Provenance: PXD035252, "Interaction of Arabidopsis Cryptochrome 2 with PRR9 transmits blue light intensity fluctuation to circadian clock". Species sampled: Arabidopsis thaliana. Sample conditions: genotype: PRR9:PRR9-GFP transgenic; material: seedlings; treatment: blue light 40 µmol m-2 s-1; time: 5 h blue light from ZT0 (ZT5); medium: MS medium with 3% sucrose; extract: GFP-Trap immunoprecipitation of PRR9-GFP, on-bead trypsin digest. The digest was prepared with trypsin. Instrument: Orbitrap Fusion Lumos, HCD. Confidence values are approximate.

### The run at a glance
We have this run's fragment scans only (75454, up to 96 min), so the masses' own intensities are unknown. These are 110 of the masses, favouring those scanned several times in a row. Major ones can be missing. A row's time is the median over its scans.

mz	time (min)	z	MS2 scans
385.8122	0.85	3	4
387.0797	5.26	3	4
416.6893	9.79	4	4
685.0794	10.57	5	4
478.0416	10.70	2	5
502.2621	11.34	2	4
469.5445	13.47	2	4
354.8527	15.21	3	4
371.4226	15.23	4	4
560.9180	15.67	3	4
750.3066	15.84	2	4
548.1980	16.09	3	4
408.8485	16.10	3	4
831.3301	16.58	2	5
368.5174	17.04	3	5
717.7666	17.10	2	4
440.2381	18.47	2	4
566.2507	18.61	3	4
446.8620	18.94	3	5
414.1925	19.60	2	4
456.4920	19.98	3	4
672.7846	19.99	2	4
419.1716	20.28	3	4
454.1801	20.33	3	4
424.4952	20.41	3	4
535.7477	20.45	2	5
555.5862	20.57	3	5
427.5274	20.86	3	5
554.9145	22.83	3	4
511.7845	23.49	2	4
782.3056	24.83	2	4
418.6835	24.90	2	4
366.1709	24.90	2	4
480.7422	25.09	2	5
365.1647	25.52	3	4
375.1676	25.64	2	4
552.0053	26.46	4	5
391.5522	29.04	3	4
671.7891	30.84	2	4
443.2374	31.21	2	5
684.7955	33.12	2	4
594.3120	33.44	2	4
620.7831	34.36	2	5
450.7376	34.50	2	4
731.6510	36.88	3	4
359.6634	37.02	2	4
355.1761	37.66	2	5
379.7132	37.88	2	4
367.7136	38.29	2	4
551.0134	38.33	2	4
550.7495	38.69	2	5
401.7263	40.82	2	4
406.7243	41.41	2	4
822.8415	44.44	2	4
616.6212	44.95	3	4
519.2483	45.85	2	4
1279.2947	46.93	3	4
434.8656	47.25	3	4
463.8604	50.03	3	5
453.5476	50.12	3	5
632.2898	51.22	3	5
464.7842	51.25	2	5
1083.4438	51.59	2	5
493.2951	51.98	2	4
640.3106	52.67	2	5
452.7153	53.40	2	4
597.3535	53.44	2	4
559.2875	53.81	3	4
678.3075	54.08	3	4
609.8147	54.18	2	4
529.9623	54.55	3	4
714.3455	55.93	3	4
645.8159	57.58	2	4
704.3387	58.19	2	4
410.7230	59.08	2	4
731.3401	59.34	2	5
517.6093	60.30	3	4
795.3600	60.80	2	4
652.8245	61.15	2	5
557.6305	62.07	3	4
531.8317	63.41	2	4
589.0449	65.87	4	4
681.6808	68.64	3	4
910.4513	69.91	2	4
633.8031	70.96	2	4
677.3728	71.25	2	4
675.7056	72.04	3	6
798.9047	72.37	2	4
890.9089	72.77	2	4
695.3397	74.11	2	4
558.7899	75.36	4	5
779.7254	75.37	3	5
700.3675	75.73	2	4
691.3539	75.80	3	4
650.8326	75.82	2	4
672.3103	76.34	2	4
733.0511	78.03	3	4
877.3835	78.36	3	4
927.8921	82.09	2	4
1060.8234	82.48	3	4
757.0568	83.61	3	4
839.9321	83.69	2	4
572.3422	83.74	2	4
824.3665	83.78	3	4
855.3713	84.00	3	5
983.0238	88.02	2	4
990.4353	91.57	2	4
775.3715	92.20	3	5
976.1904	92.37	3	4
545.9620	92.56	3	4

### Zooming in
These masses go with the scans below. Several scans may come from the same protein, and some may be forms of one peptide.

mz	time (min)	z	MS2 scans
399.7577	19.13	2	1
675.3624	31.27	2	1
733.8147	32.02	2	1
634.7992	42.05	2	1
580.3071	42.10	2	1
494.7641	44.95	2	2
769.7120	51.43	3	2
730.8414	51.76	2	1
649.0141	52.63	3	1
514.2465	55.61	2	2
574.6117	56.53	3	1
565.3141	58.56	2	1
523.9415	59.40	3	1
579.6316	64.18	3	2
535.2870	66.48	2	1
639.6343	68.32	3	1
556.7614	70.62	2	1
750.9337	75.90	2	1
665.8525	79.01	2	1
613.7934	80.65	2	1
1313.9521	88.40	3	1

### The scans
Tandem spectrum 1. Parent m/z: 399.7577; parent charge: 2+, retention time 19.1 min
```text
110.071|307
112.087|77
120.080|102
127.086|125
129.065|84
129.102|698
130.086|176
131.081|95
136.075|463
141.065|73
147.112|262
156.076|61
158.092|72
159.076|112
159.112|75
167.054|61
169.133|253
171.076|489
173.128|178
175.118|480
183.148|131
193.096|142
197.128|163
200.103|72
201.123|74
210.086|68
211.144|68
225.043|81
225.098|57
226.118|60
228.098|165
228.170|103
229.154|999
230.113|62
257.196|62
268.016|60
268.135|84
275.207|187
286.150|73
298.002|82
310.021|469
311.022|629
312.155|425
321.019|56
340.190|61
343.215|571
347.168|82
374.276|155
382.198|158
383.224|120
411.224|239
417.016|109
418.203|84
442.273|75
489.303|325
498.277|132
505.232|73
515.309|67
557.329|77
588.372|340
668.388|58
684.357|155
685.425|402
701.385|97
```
Top candidate: IPVDVKK (very strong, 99%)
From: Cysteine desulfurase, mitochondrial (NIFS1, O49543)
Ion assignments:
- 129.102: y1-H2O
- 343.215: y6^2
- 312.155: internal-PVD
- 685.425: y6
- 588.372: y5
- 489.303: y4
- 147.112: y1
- 411.224: internal-PVDV
- 275.207: y2
- 130.086: y1-NH3
- 374.276: y3
- 183.148: a2
- 211.144: b2
- 257.196: y2-H2O
- 668.388: y6-NH3

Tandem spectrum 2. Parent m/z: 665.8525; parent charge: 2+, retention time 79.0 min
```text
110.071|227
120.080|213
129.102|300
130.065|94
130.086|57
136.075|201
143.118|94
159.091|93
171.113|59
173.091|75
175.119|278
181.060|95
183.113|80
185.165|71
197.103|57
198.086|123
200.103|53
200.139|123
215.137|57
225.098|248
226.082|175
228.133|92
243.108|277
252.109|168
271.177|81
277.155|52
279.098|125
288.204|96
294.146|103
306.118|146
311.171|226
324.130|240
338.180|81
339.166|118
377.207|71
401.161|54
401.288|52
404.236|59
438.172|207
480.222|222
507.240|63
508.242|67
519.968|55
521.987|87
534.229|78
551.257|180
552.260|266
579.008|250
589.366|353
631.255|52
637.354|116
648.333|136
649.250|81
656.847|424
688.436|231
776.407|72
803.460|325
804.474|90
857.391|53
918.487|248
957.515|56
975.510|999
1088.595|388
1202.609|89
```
Top candidate: QNIGDDVSTILR (very strong, 99%)
From: ADP-ribosylation factor GTPase-activating protein AGD4 (AGD4, Q9SMX5)
Ion assignments:
- 975.510: y9
- 656.847: precursor-H2O^2
- 1088.595: y10
- 589.366: y5
- 803.460: y7
- 175.119: y1
- 243.108: b2
- 225.098: b2-H2O
- 918.487: y8
- 688.436: y6
- 226.082: b2-NH3
- 200.139: internal-NI-CO
- 339.166: b3-NH3
- 288.204: y2
- 143.118: internal-IG-CO
- 228.133: internal-NI
- 271.177: y2-NH3
- 338.180: b3-H2O
- 171.113: internal-IG
- 215.137: internal-TI
- 401.288: y3

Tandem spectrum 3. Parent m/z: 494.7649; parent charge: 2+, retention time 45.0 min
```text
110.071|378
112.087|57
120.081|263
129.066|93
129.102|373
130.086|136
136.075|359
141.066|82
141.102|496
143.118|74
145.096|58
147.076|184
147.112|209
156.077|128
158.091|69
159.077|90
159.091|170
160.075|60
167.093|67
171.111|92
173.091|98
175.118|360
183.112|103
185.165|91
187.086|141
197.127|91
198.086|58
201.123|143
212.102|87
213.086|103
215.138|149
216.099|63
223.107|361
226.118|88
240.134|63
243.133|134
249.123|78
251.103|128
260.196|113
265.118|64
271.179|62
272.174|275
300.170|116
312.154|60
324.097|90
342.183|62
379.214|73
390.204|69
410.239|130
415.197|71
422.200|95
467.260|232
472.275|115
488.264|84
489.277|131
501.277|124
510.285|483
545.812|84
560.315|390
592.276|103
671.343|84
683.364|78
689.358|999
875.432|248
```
Top candidate: IWEAVQSR (very strong, 99%)
From: ADP-ribosylation factor GTPase-activating protein AGD4 (AGD4, Q9SMX5) (or a close relative)
Ion assignments:
- 689.358: y6
- 560.315: y5
- 175.118: y1
- 272.174: a2
- 875.432: y7
- 159.091: imm W
- 489.277: y4
- 300.170: b2
- 671.343: y6-H2O
- 158.091: y1-NH3
- 390.204: y3
- 112.087: imm R-NH3

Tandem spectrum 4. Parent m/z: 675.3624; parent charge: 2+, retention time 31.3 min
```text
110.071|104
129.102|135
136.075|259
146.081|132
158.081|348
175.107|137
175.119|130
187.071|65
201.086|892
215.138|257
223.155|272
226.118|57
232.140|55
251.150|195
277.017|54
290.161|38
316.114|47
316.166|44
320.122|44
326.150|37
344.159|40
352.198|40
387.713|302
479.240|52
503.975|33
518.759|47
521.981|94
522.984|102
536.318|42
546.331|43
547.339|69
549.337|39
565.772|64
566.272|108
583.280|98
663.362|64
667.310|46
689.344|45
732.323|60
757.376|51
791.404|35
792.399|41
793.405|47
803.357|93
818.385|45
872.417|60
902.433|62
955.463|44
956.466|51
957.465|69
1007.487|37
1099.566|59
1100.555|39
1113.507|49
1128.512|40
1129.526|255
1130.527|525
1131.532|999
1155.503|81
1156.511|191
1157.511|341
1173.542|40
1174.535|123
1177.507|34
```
Top candidate: HITLANNENKPV (weak, 60%) / none of these (weak, 40%)
From: YTH domain-containing protein ECT1 (ECT1, Q3MK94), if the peptide is right
Ion assignments:
- 223.155: a2
- 215.138: y2
- 251.150: b2
- 110.071: imm H
- 1099.566: y10
- 536.318: b5
- 352.198: b3
- 1007.487: b9

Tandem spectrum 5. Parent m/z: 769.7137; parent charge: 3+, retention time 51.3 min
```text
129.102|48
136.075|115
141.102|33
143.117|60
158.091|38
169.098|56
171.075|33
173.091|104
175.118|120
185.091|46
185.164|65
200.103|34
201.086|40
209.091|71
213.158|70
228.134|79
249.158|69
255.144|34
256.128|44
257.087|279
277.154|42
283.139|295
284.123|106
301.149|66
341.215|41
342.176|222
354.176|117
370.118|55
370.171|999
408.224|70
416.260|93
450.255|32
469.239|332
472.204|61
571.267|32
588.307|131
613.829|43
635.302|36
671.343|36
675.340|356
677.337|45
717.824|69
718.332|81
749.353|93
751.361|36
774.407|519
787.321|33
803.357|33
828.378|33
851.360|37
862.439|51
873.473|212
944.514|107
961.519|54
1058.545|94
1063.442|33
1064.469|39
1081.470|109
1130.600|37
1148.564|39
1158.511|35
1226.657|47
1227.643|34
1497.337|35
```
Top candidate: YLDKDNSSSAPANAVVSGDQIR (very strong, 99%)
From: ADP-ribosylation factor GTPase-activating protein AGD4 (AGD4, Q9SMX5)
Ion assignments:
- 774.407: y7
- 675.340: y6
- 283.139: internal-PAN
- 873.473: y8
- 588.307: y5
- 175.118: y1
- 354.176: internal-APAN
- 136.075: imm Y
- 1081.470: b10
- 944.514: y9
- 1058.545: y10
- 416.260: y3
- 749.353: b6
- 718.332: b14^2+i
- 717.824: b14^2
- 249.158: a2
- 1226.657: y12
- 256.128: internal-SAP
- 613.829: y12^2
- 277.154: b2
- 158.091: y1-NH3
- 635.302: b5

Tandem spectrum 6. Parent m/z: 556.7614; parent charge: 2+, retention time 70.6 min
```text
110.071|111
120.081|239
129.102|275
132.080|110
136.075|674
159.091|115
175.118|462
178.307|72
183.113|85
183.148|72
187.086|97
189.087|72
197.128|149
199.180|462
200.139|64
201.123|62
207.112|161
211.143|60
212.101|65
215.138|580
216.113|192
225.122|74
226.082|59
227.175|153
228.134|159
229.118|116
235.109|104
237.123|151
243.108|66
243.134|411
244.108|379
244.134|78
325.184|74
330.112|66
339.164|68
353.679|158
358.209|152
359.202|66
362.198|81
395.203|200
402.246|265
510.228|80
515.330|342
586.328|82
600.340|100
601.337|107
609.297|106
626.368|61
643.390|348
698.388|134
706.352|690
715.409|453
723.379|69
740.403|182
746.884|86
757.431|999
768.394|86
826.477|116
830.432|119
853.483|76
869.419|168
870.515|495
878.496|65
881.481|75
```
Top candidate: GWYPVDGYR (very strong, 99%)
From: YTH domain-containing protein ECT1 (ECT1, Q3MK94)
Ion assignments:
- 706.352: y6
- 136.075: imm Y
- 175.118: y1
- 244.108: b2
- 395.203: y3
- 216.113: a2
- 869.419: y7
- 353.679: y6^2
- 159.091: imm W
- 609.297: y5
- 510.228: y4
Likely co-fragmented peptide: ELINQLNIR, charge 2, m/z 556.82; its peaks: b2 243.134, y3 402.246, y4 515.330, y5 643.390, y6 757.431, y7 870.515

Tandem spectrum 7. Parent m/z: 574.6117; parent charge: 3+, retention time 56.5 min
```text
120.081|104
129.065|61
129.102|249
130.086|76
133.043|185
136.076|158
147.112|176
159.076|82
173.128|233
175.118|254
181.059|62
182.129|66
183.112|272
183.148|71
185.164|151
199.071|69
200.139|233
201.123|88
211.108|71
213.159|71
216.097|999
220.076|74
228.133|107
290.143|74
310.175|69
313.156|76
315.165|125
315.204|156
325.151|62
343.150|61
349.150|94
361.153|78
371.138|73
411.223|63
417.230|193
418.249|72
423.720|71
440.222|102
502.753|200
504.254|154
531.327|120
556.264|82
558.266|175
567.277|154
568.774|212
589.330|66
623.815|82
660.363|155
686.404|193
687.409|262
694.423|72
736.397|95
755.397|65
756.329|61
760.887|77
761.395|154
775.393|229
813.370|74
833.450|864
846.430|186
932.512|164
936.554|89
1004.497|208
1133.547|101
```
Top candidate: QVC(+57.02)SLEGTADELKDR with an M+1 precursor (very strong, 99%)
From: ADP-ribosylation factor GTPase-activating protein AGD4 (AGD4, Q9SMX5)
Ion assignments:
- 175.118: y1
- 200.139: a2
- 775.393: y6
- 1004.497: y9
- 502.753: y9^2
- 846.430: y7
- 133.043: imm C(cam)
- 558.266: y10-H2O^2
- 660.363: y5
- 567.277: y10^2
- 531.327: y4
- 228.133: b2
- 1133.547: y10
- 623.815: y11^2
- 361.153: internal-C(+57.02)SL
- 290.143: y2
- 371.138: b3-NH3
- 423.720: y7^2
- 211.108: b2-NH3
- 756.329: b7-H2O

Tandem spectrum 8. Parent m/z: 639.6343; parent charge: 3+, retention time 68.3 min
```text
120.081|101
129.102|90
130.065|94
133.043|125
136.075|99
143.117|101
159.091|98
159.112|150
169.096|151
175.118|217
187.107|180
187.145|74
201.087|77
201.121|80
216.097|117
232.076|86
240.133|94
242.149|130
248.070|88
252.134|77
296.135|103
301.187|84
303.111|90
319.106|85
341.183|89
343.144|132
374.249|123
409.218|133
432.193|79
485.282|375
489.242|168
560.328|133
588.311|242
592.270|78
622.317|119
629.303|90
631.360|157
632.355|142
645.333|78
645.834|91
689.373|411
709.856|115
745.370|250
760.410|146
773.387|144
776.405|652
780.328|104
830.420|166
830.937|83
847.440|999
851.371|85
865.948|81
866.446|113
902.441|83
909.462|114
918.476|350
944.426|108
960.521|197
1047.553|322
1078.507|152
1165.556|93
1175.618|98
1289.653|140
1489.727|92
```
Top candidate: (+57.02)-THLYGWEAENAVENAR (very weak, 20%) / TH(+57.02)LYGWEAENAVENAR (very weak, 20%) / none of these (weak, 60%)
The peaks do not settle the modification site.
From: Cysteine desulfurase, mitochondrial (NIFS1, O49543), if the peptide is right
Ion assignments, assuming the first:
- 588.311: y5
- 175.118: y1
- 489.242: y4
- 773.387: y7
- 409.218: b3
- 944.426: b7
- 296.135: b2
- 136.075: imm Y
- 159.091: imm W
- 629.303: b5
- 902.441: y8

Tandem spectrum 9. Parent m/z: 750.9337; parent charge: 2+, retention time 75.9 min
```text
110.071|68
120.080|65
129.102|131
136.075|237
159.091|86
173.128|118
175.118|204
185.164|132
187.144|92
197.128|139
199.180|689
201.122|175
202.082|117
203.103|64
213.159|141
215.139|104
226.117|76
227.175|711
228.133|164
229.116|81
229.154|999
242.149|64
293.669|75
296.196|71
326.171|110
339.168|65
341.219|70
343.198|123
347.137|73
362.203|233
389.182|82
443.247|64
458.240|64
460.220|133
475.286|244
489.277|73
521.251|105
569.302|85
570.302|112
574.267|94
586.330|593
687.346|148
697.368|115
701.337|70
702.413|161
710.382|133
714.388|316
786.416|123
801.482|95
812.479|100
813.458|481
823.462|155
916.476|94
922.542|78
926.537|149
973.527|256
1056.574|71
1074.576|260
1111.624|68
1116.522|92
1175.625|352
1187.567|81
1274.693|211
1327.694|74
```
Top candidate: LIVTTGDVNIINTK (very strong, 99%)
From: ADP-ribosylation factor GTPase-activating protein AGD4 (AGD4, Q9SMX5)
Ion assignments:
- 227.175: b2
- 199.180: a2
- 1175.625: y11
- 1074.576: y10
- 973.527: y9
- 475.286: y4
- 362.203: y3
- 1274.693: y12
- 702.413: y6
- 129.102: y1-H2O
- 801.482: y7
- 1056.574: y10-H2O
- 341.219: internal-NII

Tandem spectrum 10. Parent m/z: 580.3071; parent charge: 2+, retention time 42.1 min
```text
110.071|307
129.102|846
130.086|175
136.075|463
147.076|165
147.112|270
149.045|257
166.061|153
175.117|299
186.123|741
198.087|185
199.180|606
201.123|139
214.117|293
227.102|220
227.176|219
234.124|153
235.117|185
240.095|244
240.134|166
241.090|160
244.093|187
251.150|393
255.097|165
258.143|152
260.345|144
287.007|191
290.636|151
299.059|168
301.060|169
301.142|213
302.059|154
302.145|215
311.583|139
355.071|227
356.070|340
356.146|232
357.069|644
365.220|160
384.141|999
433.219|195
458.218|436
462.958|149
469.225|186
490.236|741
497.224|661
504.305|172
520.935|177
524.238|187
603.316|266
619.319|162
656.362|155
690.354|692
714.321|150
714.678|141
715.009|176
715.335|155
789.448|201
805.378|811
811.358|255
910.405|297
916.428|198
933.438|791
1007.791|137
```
Top candidate: LLQDSLGGNSR (very strong, 99%)
From: Kinesin-like protein KIN-4A (KIN4A, Q8GS71)
Ion assignments:
- 805.378: y8
- 933.438: y9
- 490.236: y5
- 690.354: y7
- 199.180: a2
- 458.218: y9-H2O^2
- 175.117: y1
- 603.316: y6
- 227.176: b2
- 916.428: y9-NH3
- 433.219: y4
- 240.134: internal-SLG-H2O
- 258.143: internal-SLG

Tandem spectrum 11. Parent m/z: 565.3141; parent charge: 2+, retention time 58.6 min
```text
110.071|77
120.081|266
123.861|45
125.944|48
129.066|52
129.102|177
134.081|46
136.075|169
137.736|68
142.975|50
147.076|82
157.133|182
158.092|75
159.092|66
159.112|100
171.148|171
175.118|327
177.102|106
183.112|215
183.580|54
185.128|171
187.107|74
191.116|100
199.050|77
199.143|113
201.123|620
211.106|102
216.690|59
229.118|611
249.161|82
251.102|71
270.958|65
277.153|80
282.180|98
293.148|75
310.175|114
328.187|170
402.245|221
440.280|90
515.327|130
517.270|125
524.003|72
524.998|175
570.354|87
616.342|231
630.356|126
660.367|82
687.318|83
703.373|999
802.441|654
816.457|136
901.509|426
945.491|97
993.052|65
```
Top candidate: EVVVSVDNIR (very strong, 99%)
From: Uncharacterized protein (C24_LOCUS10670, A0A5S9X6U9)
Ion assignments:
- 703.373: y6
- 802.441: y7
- 201.123: a2
- 229.118: b2
- 901.509: y8
- 175.118: y1
- 616.342: y5
- 402.245: y3
- 171.148: internal-VV-CO
- 328.187: b3
- 517.270: y4
- 310.175: b3-H2O
- 199.143: internal-VV
- 211.106: b2-H2O
- 159.112: internal-VS-CO
- 158.092: y1-NH3
- 187.107: internal-VS

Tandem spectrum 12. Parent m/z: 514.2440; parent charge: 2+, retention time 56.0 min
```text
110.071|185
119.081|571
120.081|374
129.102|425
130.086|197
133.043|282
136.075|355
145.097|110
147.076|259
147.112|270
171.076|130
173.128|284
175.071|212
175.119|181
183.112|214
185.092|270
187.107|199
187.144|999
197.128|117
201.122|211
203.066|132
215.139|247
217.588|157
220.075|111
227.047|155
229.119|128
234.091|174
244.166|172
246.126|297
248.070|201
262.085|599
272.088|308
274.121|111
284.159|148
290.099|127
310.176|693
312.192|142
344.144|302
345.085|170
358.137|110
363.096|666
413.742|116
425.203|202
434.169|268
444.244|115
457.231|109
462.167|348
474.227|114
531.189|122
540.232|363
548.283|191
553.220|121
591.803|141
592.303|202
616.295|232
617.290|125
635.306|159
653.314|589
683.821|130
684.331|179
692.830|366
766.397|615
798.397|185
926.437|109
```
Top candidate: TC(+57.02)ILDDYK (very strong, 99%)
From: YTH domain-containing protein ECT1 (ECT1, Q3MK94)
Ion assignments:
- 310.176: y2
- 766.397: y6
- 262.085: b2
- 653.314: y5
- 129.102: y1-H2O
- 540.232: y4
- 136.075: imm Y
- 344.144: internal-LDD
- 133.043: imm C(cam)
- 147.112: y1
- 425.203: y3
- 130.086: y1-NH3
- 234.091: a2
- 635.306: y5-H2O
- 457.231: internal-ILDD

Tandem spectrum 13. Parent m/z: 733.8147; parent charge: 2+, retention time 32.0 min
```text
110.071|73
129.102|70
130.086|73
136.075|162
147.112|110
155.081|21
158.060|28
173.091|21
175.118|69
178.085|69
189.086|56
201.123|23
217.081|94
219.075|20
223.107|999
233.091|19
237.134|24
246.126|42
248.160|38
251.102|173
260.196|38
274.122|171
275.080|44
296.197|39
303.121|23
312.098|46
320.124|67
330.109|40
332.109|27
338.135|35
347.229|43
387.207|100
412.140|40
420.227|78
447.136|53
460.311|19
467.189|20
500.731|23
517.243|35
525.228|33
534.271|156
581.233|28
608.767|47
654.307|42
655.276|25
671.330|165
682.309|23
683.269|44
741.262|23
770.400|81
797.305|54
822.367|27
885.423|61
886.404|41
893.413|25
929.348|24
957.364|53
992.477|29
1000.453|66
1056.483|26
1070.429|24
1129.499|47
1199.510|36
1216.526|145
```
Top candidate: SYSEDDVHNC(+57.02)IK (very strong, 99%)
From: YTH domain-containing protein ECT1 (ECT1, Q3MK94)
Ion assignments:
- 223.107: a2
- 251.102: b2
- 274.122: internal-C(+57.02)I
- 671.330: y5
- 136.075: imm Y
- 534.271: y4
- 1216.526: y10
- 147.112: y1
- 217.081: internal-SE
- 770.400: y6
- 420.227: y3
- 130.086: y1-NH3
- 110.071: imm H
- 129.102: y1-H2O
- 320.124: b3-H2O
- 1000.453: y8
- 885.423: y7
- 189.086: internal-SE-CO
- 447.136: internal-SEDD
- 608.767: y10^2
- 1129.499: y9
- 275.080: internal-NC(+57.02)
- 246.126: internal-C(+57.02)I-CO
- 654.307: y5-NH3
- 412.140: internal-HNC(+57.02)
- 260.196: y2
- 1199.510: y10-NH3
- 338.135: b3
- 517.243: y4-NH3
- 525.228: internal-HNC(+57.02)I
- 332.109: internal-SED
- 237.134: internal-VH
- 500.731: y8^2
- 467.189: b8^2
- 233.091: b2-H2O

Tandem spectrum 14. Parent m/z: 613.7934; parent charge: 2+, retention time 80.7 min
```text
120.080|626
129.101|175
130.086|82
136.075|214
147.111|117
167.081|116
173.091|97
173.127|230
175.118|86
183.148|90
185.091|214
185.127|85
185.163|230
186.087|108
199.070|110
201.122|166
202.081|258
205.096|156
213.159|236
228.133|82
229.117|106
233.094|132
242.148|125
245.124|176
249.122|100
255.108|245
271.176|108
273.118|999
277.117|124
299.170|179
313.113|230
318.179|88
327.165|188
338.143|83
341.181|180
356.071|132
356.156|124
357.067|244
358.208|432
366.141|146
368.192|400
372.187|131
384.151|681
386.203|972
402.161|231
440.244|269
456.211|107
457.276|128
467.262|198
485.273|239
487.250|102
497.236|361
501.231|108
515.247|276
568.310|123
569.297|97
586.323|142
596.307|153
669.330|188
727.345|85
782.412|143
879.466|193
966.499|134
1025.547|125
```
Top candidate: EMSPLYEMVK (strong, 90%)
From: Cysteine desulfurase, mitochondrial (NIFS1, O49543)
Ion assignments:
- 136.075: imm Y
- 879.466: y7
- 669.330: y5
- 129.101: y1-H2O
- 782.412: y6
- 966.499: y8
- 233.094: a2
- 147.111: y1
- 130.086: y1-NH3

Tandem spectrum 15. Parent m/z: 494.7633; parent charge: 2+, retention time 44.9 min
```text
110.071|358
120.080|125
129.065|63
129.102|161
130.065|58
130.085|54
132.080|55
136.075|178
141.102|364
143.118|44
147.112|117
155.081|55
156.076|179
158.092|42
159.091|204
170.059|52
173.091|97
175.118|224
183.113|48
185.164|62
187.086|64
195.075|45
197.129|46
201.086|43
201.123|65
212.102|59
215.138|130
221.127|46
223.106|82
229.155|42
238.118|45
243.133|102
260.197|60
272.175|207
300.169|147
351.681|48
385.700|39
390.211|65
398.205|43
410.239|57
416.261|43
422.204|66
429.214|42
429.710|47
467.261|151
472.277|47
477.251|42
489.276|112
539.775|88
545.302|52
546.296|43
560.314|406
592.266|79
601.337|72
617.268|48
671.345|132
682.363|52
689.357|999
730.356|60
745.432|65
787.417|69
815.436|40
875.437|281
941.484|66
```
Same precursor as scan 3 and at about the same time. Shared peaks include scan 3's b2, y1, y3, y4, y5, y6 and y7.
Top candidate: IWEAVQSR (very strong, 99%)
From: ADP-ribosylation factor GTPase-activating protein AGD4 (AGD4, Q9SMX5) (or a close relative)
Ion assignments:
- 689.357: y6
- 560.314: y5
- 875.437: y7
- 175.118: y1
- 272.175: a2
- 159.091: imm W
- 300.169: b2
- 671.345: y6-H2O
- 489.276: y4
- 173.091: internal-EA-CO
- 390.211: y3
- 429.710: y7-NH3^2
- 201.086: internal-EA
- 429.214: b3
- 158.092: y1-NH3

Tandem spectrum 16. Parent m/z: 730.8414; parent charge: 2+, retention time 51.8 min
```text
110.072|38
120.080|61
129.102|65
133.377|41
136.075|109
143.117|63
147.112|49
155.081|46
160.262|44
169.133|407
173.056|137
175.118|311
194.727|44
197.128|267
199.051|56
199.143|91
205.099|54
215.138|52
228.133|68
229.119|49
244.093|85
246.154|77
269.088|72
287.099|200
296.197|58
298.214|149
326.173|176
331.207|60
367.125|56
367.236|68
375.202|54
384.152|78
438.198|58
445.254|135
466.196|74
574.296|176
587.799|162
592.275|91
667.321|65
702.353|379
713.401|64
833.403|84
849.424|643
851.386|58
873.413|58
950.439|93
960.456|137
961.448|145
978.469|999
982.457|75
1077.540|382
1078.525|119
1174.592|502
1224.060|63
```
Top candidate: DGNPVEFQENGVR (very strong, 99%)
From: Uncharacterized protein (At3g52240, A0A384KC45)
Ion assignments:
- 978.469: y8
- 849.424: y7
- 1174.592: y10
- 169.133: internal-PV-CO
- 1077.540: y9
- 702.353: y6
- 175.118: y1
- 197.128: internal-PV
- 287.099: b3
- 574.296: y5
- 326.173: internal-PVE
- 587.799: y10^2
- 961.448: y8-NH3
- 173.056: b2
- 960.456: y8-H2O
- 445.254: y4
- 244.093: internal-EN
- 384.152: b4
- 466.196: b5-NH3
- 269.088: b3-H2O
- 120.080: imm F
- 331.207: y3
- 367.125: b4-NH3
- 229.119: internal-VE

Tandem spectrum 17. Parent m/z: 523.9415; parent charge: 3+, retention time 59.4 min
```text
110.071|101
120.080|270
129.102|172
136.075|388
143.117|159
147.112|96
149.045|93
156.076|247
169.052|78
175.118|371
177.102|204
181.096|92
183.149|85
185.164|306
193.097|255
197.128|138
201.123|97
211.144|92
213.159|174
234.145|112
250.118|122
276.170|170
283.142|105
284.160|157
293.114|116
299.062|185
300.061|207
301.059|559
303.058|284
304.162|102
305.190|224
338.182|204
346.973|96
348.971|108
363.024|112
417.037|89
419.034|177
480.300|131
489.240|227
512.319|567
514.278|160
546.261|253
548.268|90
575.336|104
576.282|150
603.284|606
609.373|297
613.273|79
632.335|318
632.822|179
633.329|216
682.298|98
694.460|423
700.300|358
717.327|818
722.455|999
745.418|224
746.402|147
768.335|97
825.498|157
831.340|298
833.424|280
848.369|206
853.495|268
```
Top candidate: IRLEPLMNGGGQER (very strong, 99%)
From: Cysteine desulfurase, mitochondrial (NIFS1, O49543)
Ion assignments:
- 722.455: b6
- 717.327: y7
- 603.284: y6
- 512.319: b4
- 694.460: a6
- 175.118: y1
- 700.300: y7-NH3
- 831.340: y8-NH3
- 609.373: b5
- 853.495: b7
- 546.261: y5
- 489.240: y4
- 305.190: b5^2
- 848.369: y8
- 825.498: a7
- 304.162: y2

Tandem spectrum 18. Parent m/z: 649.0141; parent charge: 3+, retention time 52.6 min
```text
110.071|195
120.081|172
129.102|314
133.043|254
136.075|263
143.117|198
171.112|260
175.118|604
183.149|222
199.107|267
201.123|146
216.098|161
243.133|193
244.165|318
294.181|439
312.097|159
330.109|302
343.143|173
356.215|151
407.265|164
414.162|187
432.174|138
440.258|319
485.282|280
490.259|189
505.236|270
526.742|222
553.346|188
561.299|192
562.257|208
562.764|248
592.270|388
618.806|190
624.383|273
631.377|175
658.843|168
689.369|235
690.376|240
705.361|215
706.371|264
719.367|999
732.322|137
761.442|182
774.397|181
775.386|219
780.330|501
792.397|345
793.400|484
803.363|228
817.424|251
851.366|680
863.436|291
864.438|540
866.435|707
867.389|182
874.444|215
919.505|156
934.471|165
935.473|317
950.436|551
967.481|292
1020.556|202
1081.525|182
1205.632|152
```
Top candidate: TPISGGVQNATSAHALPRPA (strong, 90%)
From: CREG-like beta-barrel domain-containing protein (AXX17_At3g22590, A0A178VLY9)
Ion assignments:
- 793.400: b17-NH3^2
- 294.181: b3-H2O
- 440.258: y4
- 624.383: y6
- 199.107: b2
- 171.112: a2
- 817.424: y17^2
- 1020.556: y10
- 110.071: imm H
- 553.346: y5
- 761.442: y7
- 658.843: y13-NH3^2
- 919.505: y9
- 1205.632: y12

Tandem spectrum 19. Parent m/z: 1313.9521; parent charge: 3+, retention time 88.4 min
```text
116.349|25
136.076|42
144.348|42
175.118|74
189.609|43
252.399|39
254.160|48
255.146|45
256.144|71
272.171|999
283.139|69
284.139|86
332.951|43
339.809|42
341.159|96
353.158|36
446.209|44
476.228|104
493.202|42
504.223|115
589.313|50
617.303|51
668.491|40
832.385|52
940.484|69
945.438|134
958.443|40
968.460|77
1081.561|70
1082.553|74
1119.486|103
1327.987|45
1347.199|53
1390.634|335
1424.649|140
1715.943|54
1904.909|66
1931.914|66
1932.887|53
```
Top candidate: RPNMNAGNLLNGGDSIGSYPWGYIPANYPSGGYPDPR with an M+2 precursor (strong, 90%)
From: YTH domain-containing protein ECT1 (ECT1, Q3MK94)
Ion assignments:
- 272.171: y2
- 1390.634: y13
- 1424.649: b14
- 945.438: y9
- 504.223: internal-YPWG
- 476.228: b9-NH3^2
- 341.159: internal-PWG
- 284.139: internal-PW
- 968.460: b9
- 175.118: y1
- 256.144: internal-PW-CO
- 1081.561: b10
- 283.139: internal-PAN
- 1931.914: b19
- 832.385: b17-H2O^2
- 617.303: internal-PWGYI
- 254.160: b2
- 255.146: y2-NH3
- 136.076: imm Y

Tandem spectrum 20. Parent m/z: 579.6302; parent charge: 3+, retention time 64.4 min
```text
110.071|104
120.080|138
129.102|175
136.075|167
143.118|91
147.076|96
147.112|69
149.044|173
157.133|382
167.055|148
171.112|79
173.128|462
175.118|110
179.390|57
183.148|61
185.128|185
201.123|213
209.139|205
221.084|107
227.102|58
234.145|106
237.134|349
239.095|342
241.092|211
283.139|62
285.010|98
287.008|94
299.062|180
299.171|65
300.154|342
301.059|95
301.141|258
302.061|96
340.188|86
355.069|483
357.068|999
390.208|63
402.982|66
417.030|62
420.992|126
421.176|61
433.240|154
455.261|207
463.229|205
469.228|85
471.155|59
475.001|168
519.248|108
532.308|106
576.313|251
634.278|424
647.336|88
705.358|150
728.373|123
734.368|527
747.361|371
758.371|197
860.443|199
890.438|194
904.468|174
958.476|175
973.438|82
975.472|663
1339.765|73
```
Top candidate: HVPEIEQGLSDVAQSK (very strong, 99%)
From: Probable N-acetyl-gamma-glutamyl-phosphate reductase, chloroplastic (At2g19940, Q93Z70)
Ion assignments:
- 734.368: y7
- 237.134: b2
- 576.313: b5
- 463.229: b4
- 209.139: a2
- 890.438: b8
- 129.102: y1-H2O
- 904.468: y9
- 433.240: y4
- 705.358: b6
- 532.308: y5
- 234.145: y2
- 110.071: imm H
- 647.336: y6
- 340.188: internal-PEI
- 469.228: internal-PEIE
- 147.112: y1
- 299.171: internal-QGL
Likely co-fragmented peptide: AIDLIDEAGSR, charge 2, m/z 580.30; its peaks: y1 175.118, b2 185.128, b3 300.154, y4 390.208, y5 519.248, y6 634.278, y7 747.361, y8 860.443, y9 975.472

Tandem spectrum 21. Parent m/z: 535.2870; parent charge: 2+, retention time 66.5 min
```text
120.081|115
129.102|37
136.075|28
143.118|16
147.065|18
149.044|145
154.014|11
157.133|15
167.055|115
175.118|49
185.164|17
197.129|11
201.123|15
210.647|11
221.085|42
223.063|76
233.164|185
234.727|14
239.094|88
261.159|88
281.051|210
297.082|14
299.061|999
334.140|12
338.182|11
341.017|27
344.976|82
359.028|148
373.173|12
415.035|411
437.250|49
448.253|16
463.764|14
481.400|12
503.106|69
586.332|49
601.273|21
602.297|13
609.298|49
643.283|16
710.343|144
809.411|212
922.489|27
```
Top candidate: FLVTGDVYR (very strong, 99%)
From: Phenylalanine--tRNA ligase, chloroplastic/mitochondrial (At3g58140, Q94K73)
Ion assignments:
- 809.411: y7
- 233.164: a2
- 710.343: y6
- 120.081: imm F
- 261.159: b2
- 175.118: y1
- 437.250: y3
- 609.298: y5
- 136.075: imm Y
- 922.489: y8
- 373.173: internal-VTGD
- 338.182: y2

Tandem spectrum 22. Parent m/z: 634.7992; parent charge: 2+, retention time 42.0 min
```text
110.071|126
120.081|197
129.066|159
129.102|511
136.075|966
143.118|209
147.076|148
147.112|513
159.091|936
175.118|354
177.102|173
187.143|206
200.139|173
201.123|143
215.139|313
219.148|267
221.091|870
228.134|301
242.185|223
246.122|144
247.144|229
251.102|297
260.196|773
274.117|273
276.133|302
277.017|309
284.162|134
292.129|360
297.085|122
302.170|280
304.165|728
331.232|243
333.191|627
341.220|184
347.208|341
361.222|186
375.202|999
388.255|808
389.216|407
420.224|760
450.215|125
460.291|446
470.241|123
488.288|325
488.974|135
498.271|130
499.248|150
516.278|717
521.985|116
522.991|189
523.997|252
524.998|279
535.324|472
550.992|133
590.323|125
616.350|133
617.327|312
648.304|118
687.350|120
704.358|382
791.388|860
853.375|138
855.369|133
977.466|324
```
Top candidate: YGAWSSTPTGNK (very strong, 99%)
From: YTH domain-containing protein ECT1 (ECT1, Q3MK94)
Ion assignments:
- 136.075: imm Y
- 159.091: imm W
- 221.091: b2
- 791.388: y8
- 516.278: y5
- 147.112: y1
- 129.102: y1-H2O
- 704.358: y7
- 292.129: b3
- 977.466: y9
- 617.327: y6
- 274.117: b3-H2O
- 499.248: y5-NH3
- 498.271: y5-H2O

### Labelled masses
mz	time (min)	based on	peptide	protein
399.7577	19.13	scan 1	IPVDVKK	NIFS1
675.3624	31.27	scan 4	HITLANNENKPV (uncertain)	ECT1, if the peptide is right
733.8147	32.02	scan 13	SYSEDDVHNC(+57.02)IK	ECT1
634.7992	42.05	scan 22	YGAWSSTPTGNK	ECT1
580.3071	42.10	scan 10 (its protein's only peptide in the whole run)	LLQDSLGGNSR	KIN4A (rests on one peptide)
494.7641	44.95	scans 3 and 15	IWEAVQSR	AGD4 (or a close relative)
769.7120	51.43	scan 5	YLDKDNSSSAPANAVVSGDQIR	AGD4
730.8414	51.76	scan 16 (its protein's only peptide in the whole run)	DGNPVEFQENGVR	Uncharacterized protein (A0A384KC45) (rests on one peptide)
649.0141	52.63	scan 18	TPISGGVQNATSAHALPRPA	CREG-like beta-barrel domain-containing protein (A0A178VLY9)
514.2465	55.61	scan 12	TC(+57.02)ILDDYK	ECT1
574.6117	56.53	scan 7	QVC(+57.02)SLEGTADELKDR with an M+1 precursor	AGD4
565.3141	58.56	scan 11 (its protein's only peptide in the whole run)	EVVVSVDNIR	Uncharacterized protein (A0A5S9X6U9) (rests on one peptide)
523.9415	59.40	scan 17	IRLEPLMNGGGQER	NIFS1
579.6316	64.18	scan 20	HVPEIEQGLSDVAQSK	At2g19940
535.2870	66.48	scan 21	FLVTGDVYR	At3g58140
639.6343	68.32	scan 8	(+57.02)-THLYGWEAENAVENAR (only a guess)	NIFS1, if the peptide is right
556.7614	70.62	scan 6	GWYPVDGYR	ECT1
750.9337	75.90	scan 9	LIVTTGDVNIINTK	AGD4
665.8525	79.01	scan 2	QNIGDDVSTILR	AGD4
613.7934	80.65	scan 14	EMSPLYEMVK	NIFS1
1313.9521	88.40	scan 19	RPNMNAGNLLNGGDSIGSYPWGYIPANYPSGGYPDPR with an M+2 precursor	ECT1

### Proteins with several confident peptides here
- Scans 1, 14 and 17: 3 peptides of Cysteine desulfurase, mitochondrial (NIFS1, O49543). These scans cover residues 236-242, 272-285 and 431-440 of its 453 residues. Scan 8 may belong here too.
- Scans 2, 3, 5, 7, 9 and 15: 5 peptides of ADP-ribosylation factor GTPase-activating protein AGD4 (AGD4, Q9SMX5). These scans cover residues 16-30, 436-457, 463-474, 611-618 and 626-639 of its 775 residues. 1 of the peptides could also come from a close relative.
- Scans 6, 12, 13, 19 and 22: 5 peptides of YTH domain-containing protein ECT1 (ECT1, Q3MK94). These scans cover residues 63-99, 168-176, 252-275 and 389-396 of its 428 residues. Scan 4 may belong here too.